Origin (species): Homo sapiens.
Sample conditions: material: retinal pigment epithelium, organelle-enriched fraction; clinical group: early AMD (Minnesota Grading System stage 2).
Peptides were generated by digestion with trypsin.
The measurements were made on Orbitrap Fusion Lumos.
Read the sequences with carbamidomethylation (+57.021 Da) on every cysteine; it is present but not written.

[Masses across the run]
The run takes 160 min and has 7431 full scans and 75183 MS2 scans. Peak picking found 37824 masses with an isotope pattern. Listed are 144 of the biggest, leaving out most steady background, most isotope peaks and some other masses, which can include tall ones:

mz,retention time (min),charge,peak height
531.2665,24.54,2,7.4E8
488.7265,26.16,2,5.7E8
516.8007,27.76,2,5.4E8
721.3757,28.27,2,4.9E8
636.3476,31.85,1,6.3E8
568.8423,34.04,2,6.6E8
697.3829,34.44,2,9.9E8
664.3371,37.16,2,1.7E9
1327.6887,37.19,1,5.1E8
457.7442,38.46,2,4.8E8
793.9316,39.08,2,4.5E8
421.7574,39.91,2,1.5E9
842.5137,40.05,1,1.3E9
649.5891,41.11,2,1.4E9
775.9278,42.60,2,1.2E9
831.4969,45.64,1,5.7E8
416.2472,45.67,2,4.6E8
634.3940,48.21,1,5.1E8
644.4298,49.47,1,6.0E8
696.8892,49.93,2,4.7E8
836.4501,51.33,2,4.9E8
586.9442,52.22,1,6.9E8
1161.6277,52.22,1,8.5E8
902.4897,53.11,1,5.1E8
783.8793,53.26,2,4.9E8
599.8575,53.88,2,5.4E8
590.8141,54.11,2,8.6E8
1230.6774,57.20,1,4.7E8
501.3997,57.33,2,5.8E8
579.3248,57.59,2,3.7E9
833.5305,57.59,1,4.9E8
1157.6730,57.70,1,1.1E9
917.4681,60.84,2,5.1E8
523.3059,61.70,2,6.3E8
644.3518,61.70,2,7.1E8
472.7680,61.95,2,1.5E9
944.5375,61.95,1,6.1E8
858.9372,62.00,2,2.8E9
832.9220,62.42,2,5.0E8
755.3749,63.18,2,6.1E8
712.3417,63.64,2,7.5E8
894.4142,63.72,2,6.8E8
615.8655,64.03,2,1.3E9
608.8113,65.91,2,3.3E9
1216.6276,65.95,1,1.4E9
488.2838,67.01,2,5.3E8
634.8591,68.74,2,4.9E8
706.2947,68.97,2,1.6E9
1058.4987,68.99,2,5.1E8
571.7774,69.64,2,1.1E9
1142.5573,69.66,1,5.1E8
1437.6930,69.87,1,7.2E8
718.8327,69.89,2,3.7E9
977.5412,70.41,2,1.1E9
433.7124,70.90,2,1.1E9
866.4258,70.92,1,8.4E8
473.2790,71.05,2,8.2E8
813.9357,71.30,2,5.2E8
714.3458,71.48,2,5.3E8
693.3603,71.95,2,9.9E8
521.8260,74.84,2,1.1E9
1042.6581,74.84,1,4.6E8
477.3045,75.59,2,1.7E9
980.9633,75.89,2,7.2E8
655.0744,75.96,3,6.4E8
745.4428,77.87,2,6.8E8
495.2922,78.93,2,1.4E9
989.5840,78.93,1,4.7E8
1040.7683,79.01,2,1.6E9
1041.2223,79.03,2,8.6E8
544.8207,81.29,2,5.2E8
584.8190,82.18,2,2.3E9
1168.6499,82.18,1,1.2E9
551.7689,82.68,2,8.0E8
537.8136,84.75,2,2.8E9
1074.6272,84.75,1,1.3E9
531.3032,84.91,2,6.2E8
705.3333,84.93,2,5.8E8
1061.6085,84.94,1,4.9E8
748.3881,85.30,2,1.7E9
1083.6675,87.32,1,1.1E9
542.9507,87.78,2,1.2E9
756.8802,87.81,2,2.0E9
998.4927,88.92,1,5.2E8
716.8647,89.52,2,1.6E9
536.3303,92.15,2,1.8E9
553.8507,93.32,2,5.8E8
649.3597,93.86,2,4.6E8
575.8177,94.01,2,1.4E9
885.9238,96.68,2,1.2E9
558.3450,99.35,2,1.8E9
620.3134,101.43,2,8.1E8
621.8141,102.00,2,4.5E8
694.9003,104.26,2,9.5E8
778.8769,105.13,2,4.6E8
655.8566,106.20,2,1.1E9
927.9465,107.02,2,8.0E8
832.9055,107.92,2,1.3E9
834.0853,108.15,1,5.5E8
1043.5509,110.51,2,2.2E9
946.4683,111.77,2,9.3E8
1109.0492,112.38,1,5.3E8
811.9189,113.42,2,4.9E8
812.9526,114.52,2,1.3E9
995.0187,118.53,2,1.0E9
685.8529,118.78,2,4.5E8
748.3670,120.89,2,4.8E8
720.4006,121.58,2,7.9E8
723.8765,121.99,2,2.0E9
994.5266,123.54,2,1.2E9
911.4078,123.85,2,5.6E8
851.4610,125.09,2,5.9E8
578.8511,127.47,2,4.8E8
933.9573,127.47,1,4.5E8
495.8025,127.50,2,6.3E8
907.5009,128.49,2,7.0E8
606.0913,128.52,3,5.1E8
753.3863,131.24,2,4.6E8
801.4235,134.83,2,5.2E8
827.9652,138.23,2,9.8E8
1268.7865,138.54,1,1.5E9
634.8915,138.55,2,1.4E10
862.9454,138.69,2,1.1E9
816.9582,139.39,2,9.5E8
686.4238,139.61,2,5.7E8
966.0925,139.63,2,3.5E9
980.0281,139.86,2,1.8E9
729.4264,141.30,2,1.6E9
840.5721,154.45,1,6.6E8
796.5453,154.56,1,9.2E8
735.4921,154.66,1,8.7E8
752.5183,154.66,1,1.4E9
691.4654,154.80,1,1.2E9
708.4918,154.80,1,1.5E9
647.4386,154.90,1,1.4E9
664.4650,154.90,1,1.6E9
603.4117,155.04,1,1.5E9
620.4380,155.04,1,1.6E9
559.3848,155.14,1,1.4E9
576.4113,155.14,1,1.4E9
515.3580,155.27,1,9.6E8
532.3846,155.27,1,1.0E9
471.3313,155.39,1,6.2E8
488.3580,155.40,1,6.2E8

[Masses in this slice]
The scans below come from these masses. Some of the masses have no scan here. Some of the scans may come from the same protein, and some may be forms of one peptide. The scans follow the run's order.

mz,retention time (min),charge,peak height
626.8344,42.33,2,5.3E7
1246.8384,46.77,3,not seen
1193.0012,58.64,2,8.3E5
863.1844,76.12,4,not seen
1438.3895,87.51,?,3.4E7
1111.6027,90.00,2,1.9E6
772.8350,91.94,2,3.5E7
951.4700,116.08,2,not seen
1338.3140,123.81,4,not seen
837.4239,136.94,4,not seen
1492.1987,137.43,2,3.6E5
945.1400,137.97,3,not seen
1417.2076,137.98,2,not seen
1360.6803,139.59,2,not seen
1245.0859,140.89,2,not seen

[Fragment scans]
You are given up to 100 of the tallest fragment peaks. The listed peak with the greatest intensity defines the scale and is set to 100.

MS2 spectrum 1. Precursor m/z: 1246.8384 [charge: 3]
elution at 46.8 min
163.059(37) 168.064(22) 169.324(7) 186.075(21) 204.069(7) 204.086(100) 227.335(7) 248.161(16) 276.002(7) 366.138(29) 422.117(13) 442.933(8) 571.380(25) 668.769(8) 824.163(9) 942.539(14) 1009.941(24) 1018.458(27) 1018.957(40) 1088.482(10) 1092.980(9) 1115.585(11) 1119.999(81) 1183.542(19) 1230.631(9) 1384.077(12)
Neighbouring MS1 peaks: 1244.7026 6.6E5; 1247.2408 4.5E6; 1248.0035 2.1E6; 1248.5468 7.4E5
Marked peaks: y2 +TK 248.16; y5 +PLI 571.38; y8 +SFH 942.54; b3 +CNM[+15.9949] 422.12; HexNAc-2H2O 168.06; HexNAc-H2O 186.08; HexNAc 204.09; HexHexNAc 366.14; Y0 2+ 1018.46; Y1 2+ 1120.00; Y0 2+ isotope 1018.96
Proposed peptides:
1) CNM[+15.9949]IN[+1702.5813]GTDGDSFHPLITK	90%
From: Lysosome membrane protein 2 (SCARB2, Q14108)

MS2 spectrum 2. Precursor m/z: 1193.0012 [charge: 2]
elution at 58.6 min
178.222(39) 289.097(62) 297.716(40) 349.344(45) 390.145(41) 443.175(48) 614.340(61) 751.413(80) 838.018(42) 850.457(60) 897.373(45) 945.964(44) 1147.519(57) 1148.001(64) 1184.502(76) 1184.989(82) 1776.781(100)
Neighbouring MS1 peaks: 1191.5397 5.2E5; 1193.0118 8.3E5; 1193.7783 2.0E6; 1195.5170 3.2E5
Marked peaks: y5 614.34; b2 +CQ 289.10; b3 +T 390.15; y14-NH3 1776.78; b4-H2O 443.18; precursor-NH3 2+ 1184.50
Proposed peptides:
1) CQTAMPQYGCVWCEGERPR	60%
From: Plexin-B1 (PLXNB1, O43157), if the peptide is right

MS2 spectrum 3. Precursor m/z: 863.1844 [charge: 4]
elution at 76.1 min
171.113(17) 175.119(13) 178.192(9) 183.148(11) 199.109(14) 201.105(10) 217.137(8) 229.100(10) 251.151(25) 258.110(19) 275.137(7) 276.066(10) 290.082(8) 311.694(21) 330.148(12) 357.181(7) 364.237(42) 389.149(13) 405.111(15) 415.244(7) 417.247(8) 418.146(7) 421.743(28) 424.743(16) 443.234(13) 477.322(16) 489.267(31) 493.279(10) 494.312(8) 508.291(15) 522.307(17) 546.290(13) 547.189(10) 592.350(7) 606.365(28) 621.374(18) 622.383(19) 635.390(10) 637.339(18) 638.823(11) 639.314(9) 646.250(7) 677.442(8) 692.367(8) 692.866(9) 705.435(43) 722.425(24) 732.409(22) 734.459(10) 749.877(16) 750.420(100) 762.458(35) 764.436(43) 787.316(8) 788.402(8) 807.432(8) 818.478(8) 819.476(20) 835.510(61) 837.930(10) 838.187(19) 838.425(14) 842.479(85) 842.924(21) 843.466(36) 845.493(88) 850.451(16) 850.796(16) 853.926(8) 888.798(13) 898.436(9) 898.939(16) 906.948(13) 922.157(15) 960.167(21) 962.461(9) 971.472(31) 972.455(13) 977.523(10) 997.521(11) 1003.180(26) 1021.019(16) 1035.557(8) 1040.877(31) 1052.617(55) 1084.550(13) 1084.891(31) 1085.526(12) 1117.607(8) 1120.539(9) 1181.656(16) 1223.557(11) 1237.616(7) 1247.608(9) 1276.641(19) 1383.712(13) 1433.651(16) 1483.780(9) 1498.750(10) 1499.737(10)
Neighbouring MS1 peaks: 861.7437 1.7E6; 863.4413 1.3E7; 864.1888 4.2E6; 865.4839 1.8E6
Marked peaks: y1 +R 175.12; y5 622.38; y5 2+ 311.69; y6 3+ +E 251.15; y7 2+ +P 424.74; y8 +E 977.52; y8 2+ 489.27; y11 +PSD 1276.64; y11 2+ 638.82; y21 3+ 807.43; y22 3+ +E 850.45; y23 3+ +D 888.80; y25 3+ +DV 960.17; y26 3+ +E 1003.18; y27 3+ +L 1040.88; y28 3+ +M 1084.55; y29 4+ +P 837.93; b2 +TP 199.11; b3 +M 330.15; b4 +L 443.23; a2 171.11; y29 4+ isotope 838.19; y28 3+ isotope 1084.89
Proposed peptides:
1) TPMLEDVDEGGIRPWHLVKPSDEPEPPRPR	90%
From: Plexin-B1 (PLXNB1, O43157)

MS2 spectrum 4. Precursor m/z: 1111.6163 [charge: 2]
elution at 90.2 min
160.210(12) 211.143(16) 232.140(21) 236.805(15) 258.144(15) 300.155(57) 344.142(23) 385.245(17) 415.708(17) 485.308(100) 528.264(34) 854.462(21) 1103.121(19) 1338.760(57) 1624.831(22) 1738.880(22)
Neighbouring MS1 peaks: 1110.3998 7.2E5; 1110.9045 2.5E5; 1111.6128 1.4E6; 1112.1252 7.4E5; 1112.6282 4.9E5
Marked peaks: y4 485.31; y12 1338.76; b3 +ALD 300.16; b5 +ID 528.26; b15 1624.83; y2-NH3 258.14; PL internal 211.14; DID internal 344.14
Proposed peptides:
1) ALDIDLDKPLADSEKLPIQK	90%
From: AP-3 complex subunit delta-1 (AP3D1, O14617)

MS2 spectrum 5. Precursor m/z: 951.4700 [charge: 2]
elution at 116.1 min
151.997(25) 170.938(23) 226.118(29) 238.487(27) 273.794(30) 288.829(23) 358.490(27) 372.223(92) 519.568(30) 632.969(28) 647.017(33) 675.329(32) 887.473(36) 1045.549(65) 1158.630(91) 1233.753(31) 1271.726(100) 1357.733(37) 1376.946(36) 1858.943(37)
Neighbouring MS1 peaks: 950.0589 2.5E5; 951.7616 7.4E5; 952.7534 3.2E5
Marked peaks: y3 +PQK 372.22; y6 +STD 675.33; y8 +IV 887.47; y10 +SA 1045.55; y11 +L 1158.63; y12 +I 1271.73; PQ internal 226.12
Proposed peptides:
1) DEDDGVILSAIVSTDPQK	90%
From: Beta,beta-carotene 15,15'-dioxygenase (BCO1, Q9HAY6)

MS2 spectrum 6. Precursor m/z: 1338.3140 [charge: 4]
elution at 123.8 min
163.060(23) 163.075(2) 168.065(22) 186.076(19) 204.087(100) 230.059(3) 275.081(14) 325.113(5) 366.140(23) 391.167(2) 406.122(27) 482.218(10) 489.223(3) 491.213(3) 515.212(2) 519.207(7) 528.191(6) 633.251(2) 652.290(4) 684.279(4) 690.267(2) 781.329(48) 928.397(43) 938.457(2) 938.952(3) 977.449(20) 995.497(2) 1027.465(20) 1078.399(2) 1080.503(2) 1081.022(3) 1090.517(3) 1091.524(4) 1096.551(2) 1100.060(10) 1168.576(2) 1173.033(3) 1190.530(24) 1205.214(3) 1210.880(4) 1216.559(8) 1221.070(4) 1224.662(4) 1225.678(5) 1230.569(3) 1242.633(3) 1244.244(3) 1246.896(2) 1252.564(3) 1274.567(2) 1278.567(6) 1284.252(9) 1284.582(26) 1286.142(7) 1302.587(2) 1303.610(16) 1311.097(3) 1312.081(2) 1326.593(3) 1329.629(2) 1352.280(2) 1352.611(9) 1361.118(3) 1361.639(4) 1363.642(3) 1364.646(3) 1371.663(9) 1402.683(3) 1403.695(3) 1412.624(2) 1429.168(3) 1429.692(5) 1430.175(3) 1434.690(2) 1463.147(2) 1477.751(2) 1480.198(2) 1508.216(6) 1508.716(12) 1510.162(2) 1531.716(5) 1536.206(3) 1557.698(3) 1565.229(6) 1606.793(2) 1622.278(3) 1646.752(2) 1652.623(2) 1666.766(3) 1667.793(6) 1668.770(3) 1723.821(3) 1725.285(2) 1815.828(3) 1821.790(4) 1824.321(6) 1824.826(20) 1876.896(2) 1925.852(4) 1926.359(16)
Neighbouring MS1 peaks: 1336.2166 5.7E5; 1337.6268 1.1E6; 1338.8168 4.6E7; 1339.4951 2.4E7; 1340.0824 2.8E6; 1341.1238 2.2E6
Marked peaks: y3 +FCR 482.22; y5 +SD 684.28; y6 +P 781.33; y6 2+ 391.17; y7 +F 928.40; y8 +V 1027.47; y9 +Y 1190.53; y10 +L 1303.61; y11 +V 1402.68; y12 +E 1531.72; y13 +D 1646.75; y15 2+ +TK 938.46; y18 2+ +PLI 1100.06; y19 2+ +H 1168.58; y23 2+ 1371.66; y24 2+ +D 1429.17; y26 2+ +GT 1508.22; y27 2+ +N 1565.23; b2 +CN 275.08; b3 +M 406.12; b4 +I 519.21; b5 +N 633.25; b6 +G 690.27; b10 1078.40; b21 2+ 1173.03; b23 2+ +LY 1311.10; b22-NH3 2+ 1221.07; b23-NH3 2+ 1302.59; a4 491.21; HexNAc-2H2O 168.07; HexNAc-H2O 186.08; HexNAc 204.09; HexHexNAc 366.14; Hex2HexNAc 528.19; Y0 3+ 1216.56; Y1 3+ 1284.25; Y0 2+ 1824.32; Y1 2+ 1925.85; y15 2+ isotope 938.95; Y1 3+ isotope 1284.58; y11 isotope 1403.70; y26 2+ isotope 1508.72; Y0 2+ isotope 1824.83; Y1 2+ isotope 1926.36
Proposed peptides:
1) CNMIN[+1702.5813]GTDGDSFHPLITKDEVLYVFPSDFCR	90%
From: Lysosome membrane protein 2 (SCARB2, Q14108)

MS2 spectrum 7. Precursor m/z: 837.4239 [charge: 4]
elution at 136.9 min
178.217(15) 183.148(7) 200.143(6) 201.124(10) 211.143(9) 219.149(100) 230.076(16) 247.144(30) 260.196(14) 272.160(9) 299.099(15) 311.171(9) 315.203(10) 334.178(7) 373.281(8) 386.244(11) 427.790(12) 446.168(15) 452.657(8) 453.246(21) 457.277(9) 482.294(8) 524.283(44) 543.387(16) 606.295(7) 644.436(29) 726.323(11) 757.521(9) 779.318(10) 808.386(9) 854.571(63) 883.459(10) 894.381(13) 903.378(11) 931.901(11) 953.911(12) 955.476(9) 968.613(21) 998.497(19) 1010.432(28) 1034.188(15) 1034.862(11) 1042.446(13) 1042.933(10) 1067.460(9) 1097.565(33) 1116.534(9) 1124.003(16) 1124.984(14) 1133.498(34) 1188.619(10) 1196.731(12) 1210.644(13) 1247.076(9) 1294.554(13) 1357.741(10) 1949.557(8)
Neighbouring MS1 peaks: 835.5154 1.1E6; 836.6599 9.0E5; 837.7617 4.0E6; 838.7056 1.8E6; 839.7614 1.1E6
Marked peaks: nothing assigned
Proposed peptides: not identified

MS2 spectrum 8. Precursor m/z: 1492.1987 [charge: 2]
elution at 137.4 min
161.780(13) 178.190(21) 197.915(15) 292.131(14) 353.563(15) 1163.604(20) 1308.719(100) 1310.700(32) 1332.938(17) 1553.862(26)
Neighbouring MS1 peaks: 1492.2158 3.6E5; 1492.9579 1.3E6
Marked peaks: y11 1308.72; b2 +YQ 292.13
Proposed peptides:
1) YQTDCAPNNGYFMIPLYDKGDFILK	60%
From: BOS complex subunit NOMO2 (NOMO2, Q5JPE7) (or a close relative), if the peptide is right

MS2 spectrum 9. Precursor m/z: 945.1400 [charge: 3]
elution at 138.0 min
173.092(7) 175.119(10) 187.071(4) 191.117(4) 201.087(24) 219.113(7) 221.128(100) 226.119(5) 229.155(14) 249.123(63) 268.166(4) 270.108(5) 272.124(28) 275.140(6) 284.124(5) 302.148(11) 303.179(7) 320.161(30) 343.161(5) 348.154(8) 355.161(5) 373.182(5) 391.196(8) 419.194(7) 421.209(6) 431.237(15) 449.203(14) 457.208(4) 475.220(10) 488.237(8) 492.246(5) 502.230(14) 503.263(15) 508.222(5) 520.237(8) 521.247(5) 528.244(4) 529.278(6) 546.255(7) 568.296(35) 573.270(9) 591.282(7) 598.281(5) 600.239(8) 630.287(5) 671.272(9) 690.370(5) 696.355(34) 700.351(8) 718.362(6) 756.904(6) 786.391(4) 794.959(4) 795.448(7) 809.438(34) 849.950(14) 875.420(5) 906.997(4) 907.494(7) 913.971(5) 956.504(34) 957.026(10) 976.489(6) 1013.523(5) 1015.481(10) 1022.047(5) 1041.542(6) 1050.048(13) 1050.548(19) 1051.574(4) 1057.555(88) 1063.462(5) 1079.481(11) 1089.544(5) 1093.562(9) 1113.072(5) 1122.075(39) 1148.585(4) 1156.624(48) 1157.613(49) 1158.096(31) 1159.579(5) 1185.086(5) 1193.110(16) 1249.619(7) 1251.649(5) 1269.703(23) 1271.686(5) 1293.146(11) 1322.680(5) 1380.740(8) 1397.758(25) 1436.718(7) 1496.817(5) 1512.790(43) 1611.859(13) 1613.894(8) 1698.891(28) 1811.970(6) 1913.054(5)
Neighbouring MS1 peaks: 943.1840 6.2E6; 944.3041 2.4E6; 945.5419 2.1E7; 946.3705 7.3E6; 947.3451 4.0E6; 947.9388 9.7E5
Marked peaks: y1 +R 175.12; y2 +Q 303.18; y3 +Q 431.24; y4 +H 568.30; y5 +Q 696.36; y6 +L 809.44; y7 +F 956.50; y8 +T 1057.56; y8 2+ 529.28; y9 +V 1156.62; y10 +L 1269.70; y11 +Q 1397.76; y12 +D 1512.79; y12 2+ 756.90; y13 +V 1611.86; y14 +S 1698.89; y14 2+ 849.95; y15 +L 1811.97; y16 2+ +T 957.03; y18 2+ +GE 1050.05; y19 2+ +S 1093.56; y20 2+ +G 1122.08; y22 2+ +AA 1193.11; y24 2+ +AE 1293.15; b2 +TF 249.12; b3 +A 320.16; b4 +E 449.20; b5 +A 520.24; b6 +A 591.28; y11-NH3 1380.74; y18-NH3 2+ 1041.54; y20-H2O 2+ 1113.07; y21-H2O 2+ 1148.59; b3-H2O 302.15; b5-H2O 502.23; b6-H2O 573.27; b7-H2O 630.29; a2 221.13; a4 421.21; a5 492.25; AE-CO internal 173.09; GE internal 187.07; FA-CO internal 191.12; AE internal 201.09; FA internal 219.11; AEA internal 272.12; VDQ internal 343.16; FAE internal 348.15; FAEA internal 419.19; y18 2+ isotope 1050.55
Proposed peptides:
1) TFAEAAGSGETLSVDQLVTFLQHQQR	99%
From: 1-phosphatidylinositol 4,5-bisphosphate phosphodiesterase delta-1 (PLCD1, P51178)

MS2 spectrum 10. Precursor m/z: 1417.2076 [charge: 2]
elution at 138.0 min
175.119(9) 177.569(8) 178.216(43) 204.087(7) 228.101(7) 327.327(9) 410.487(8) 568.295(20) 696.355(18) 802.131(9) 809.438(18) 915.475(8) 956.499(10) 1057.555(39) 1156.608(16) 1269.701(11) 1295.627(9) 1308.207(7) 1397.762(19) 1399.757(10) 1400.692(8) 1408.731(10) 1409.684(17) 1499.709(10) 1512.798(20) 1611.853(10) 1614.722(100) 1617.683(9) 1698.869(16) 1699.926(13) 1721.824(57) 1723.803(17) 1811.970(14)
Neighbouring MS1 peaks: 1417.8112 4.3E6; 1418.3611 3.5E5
Same neutral mass as scan 9, at another charge and at about the same time. The peaks in common include scan 9's y8, y9, y10, y11, y12, y13, y14 and y15.
Marked peaks: y1 +R 175.12; y4 +HQQ 568.30; y5 +Q 696.36; y6 +L 809.44; y7 +F 956.50; y8 +T 1057.56; y9 +V 1156.61; y10 +L 1269.70; y11 +Q 1397.76; y12 +D 1512.80; y13 +V 1611.85; y14 +S 1698.87; y15 +L 1811.97
Proposed peptides:
1) TFAEAAGSGETLSVDQLVTFLQHQQR	99%
From: 1-phosphatidylinositol 4,5-bisphosphate phosphodiesterase delta-1 (PLCD1, P51178)

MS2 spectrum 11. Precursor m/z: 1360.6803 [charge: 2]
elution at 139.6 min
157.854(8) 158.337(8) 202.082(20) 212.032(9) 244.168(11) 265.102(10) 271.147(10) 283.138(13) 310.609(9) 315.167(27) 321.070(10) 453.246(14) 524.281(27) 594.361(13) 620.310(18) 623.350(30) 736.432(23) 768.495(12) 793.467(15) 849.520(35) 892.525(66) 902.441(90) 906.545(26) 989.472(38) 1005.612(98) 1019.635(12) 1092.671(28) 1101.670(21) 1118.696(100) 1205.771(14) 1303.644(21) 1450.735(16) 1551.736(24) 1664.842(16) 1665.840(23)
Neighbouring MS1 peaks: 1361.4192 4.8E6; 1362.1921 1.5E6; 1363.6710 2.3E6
Marked peaks: y4 620.31; y7 +PGQ 902.44; y8 +S 989.47; y11 +SNL 1303.64; y13 +TF 1551.74; y14 +L 1664.84; b2 +SN 202.08; b3 +L 315.17; PGQ internal 283.14; y14 isotope 1665.84
Proposed peptides:
1) SNLLTQDNGILTFSNLSPGQYYFK	90%
From: BOS complex subunit NOMO2 (NOMO2, Q5JPE7) (or a close relative)

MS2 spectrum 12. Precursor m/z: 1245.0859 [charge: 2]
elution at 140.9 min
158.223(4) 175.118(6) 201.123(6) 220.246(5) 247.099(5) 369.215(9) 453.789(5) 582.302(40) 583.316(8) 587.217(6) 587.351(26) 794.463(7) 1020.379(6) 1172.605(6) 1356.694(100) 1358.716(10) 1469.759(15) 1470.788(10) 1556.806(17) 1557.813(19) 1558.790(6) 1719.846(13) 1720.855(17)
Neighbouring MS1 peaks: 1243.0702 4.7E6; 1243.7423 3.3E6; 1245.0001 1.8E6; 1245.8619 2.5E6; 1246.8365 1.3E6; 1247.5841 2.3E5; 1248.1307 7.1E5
Marked peaks: y1 +R 175.12; y4 +PFY 582.30; y6 +VI 794.46; y10 1172.61; y12 +PS 1356.69; y13 +L 1469.76; y14 +S 1556.81; y15 +Y 1719.85; b9 1020.38; SL internal 201.12; y14 isotope 1557.81; y15 isotope 1720.86
Proposed peptides:
1) EDGSFSFYSLPSGGYTVIPFYR	90%
From: BOS complex subunit NOMO2 (NOMO2, Q5JPE7) (or a close relative)

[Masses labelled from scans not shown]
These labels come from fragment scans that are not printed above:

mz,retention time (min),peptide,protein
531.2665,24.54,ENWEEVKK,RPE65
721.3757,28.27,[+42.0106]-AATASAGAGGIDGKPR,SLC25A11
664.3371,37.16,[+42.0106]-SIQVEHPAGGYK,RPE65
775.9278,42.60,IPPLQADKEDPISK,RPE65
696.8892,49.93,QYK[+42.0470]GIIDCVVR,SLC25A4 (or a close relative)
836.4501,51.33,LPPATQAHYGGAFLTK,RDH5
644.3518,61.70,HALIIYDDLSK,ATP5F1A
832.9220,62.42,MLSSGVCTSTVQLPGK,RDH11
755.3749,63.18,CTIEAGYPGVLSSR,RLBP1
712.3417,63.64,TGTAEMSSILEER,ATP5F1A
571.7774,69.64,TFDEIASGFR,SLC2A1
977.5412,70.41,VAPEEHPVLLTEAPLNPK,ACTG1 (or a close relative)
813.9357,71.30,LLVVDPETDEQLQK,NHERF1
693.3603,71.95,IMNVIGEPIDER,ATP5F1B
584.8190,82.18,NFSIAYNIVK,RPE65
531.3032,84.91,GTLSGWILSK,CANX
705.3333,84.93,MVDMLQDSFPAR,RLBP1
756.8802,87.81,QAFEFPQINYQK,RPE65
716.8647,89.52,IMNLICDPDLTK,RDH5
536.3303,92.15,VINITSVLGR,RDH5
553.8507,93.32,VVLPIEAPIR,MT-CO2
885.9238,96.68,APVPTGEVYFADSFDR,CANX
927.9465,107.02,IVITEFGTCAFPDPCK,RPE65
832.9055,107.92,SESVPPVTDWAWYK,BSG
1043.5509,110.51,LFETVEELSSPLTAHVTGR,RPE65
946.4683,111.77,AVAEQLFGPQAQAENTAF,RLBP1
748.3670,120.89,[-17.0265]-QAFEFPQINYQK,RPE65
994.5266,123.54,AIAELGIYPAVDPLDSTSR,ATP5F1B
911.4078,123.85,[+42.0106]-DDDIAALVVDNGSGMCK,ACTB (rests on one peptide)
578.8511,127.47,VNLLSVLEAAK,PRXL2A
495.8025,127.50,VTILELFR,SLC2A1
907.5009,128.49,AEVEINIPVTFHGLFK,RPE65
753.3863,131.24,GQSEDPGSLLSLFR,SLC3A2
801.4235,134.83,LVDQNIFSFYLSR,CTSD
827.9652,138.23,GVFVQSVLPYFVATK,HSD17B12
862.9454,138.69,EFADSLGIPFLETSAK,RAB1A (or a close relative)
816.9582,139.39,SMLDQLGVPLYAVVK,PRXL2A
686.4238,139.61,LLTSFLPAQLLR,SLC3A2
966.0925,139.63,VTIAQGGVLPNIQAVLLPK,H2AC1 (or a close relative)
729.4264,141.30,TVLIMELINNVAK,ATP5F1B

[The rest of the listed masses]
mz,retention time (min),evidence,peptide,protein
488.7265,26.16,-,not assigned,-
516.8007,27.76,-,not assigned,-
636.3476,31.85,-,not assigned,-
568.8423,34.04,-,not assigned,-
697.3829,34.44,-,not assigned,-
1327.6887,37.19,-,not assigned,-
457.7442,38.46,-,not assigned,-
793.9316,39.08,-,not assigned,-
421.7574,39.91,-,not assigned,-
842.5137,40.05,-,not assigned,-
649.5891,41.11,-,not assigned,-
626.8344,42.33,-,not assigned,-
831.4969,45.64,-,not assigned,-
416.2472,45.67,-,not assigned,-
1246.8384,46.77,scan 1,CNM[+15.9949]IN[+1702.5813]GTDGDSFHPLITK,SCARB2
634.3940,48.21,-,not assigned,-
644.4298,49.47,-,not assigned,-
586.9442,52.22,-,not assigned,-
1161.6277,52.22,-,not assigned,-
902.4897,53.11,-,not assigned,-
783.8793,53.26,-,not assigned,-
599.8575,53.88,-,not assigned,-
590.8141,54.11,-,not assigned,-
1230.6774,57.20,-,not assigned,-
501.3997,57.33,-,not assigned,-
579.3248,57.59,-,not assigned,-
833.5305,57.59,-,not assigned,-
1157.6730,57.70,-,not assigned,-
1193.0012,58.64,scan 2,CQTAMPQYGCVWCEGERPR (uncertain),"PLXNB1, if the peptide is right"
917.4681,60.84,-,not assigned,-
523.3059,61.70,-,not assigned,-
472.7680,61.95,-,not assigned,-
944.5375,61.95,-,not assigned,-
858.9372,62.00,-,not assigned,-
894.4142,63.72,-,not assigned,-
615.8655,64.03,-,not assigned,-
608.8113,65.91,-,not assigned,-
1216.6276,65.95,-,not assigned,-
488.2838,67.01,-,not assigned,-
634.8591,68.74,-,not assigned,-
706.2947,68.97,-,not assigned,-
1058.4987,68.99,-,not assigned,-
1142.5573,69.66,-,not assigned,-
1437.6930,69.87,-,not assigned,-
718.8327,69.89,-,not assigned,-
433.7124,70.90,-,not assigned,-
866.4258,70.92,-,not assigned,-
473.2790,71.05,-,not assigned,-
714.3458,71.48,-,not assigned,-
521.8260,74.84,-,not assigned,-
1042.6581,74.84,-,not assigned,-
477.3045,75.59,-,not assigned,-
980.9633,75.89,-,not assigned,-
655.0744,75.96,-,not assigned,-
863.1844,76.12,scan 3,TPMLEDVDEGGIRPWHLVKPSDEPEPPRPR,PLXNB1
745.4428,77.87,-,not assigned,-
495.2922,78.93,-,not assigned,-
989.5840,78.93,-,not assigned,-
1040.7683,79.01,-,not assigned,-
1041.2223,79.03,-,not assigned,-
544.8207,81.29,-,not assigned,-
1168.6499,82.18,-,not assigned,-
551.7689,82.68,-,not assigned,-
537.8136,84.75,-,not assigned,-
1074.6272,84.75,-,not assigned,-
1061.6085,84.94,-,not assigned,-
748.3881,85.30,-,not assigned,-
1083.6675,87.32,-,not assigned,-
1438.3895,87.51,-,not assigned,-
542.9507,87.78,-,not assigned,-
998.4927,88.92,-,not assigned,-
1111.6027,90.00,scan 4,ALDIDLDKPLADSEKLPIQK,AP3D1
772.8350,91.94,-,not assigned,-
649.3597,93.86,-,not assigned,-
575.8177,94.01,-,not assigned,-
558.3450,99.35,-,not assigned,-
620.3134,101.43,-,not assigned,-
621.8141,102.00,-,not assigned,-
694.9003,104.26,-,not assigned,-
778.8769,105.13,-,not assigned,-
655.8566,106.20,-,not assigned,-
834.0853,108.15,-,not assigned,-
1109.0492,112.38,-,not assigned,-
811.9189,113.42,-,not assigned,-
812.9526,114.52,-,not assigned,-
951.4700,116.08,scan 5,DEDDGVILSAIVSTDPQK,BCO1
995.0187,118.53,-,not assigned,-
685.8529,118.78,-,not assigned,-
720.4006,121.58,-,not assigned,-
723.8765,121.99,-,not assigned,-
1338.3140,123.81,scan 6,CNMIN[+1702.5813]GTDGDSFHPLITKDEVLYVFPSDFCR,SCARB2
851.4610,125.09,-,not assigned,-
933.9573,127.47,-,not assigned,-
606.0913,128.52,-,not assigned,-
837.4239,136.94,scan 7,not assigned,-
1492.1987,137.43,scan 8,YQTDCAPNNGYFMIPLYDKGDFILK (uncertain),"NOMO2 (or a close relative), if the peptide is right"
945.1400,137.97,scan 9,TFAEAAGSGETLSVDQLVTFLQHQQR,PLCD1
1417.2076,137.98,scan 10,TFAEAAGSGETLSVDQLVTFLQHQQR,PLCD1
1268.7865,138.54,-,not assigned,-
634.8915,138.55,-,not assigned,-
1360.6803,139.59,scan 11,SNLLTQDNGILTFSNLSPGQYYFK,NOMO2 (or a close relative)
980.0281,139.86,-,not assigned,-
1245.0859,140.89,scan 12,EDGSFSFYSLPSGGYTVIPFYR,NOMO2 (or a close relative)
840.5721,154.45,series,"likely an ethoxylated polymer, in a series 44.026 Da apart in neutral mass",-
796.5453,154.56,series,"likely an ethoxylated polymer, in a series 44.026 Da apart in neutral mass",-
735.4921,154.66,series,"likely an ethoxylated polymer, in a series 44.026 Da apart in neutral mass",-
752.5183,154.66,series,"likely an ethoxylated polymer, in a series 44.026 Da apart in neutral mass",-
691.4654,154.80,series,"likely an ethoxylated polymer, in a series 44.026 Da apart in neutral mass",-
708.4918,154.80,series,"likely an ethoxylated polymer, in a series 44.026 Da apart in neutral mass",-
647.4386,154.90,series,"likely an ethoxylated polymer, in a series 44.026 Da apart in neutral mass",-
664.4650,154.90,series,"likely an ethoxylated polymer, in a series 44.026 Da apart in neutral mass",-
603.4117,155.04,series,"likely an ethoxylated polymer, in a series 44.026 Da apart in neutral mass",-
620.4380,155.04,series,"likely an ethoxylated polymer, in a series 44.026 Da apart in neutral mass",-
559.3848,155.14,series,"likely an ethoxylated polymer, in a series 44.026 Da apart in neutral mass",-
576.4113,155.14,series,"likely an ethoxylated polymer, in a series 44.026 Da apart in neutral mass",-
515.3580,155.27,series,"likely an ethoxylated polymer, in a series 44.026 Da apart in neutral mass",-
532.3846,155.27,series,"likely an ethoxylated polymer, in a series 44.026 Da apart in neutral mass",-
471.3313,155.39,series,"likely an ethoxylated polymer, in a series 44.026 Da apart in neutral mass",-
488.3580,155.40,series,"likely an ethoxylated polymer, in a series 44.026 Da apart in neutral mass",-

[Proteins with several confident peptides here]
- Scans 1 and 6: 2 peptides of Lysosome membrane protein 2 (SCARB2, Q14108). These scans cover residues 245-275 of its 478 residues.
- Scans 11 and 12: 2 peptides of BOS complex subunit NOMO2 (NOMO2, Q5JPE7). These scans cover residues 275-296 and 904-927 of its 1267 residues. Each could also come from a close relative. Scan 8 may belong here too.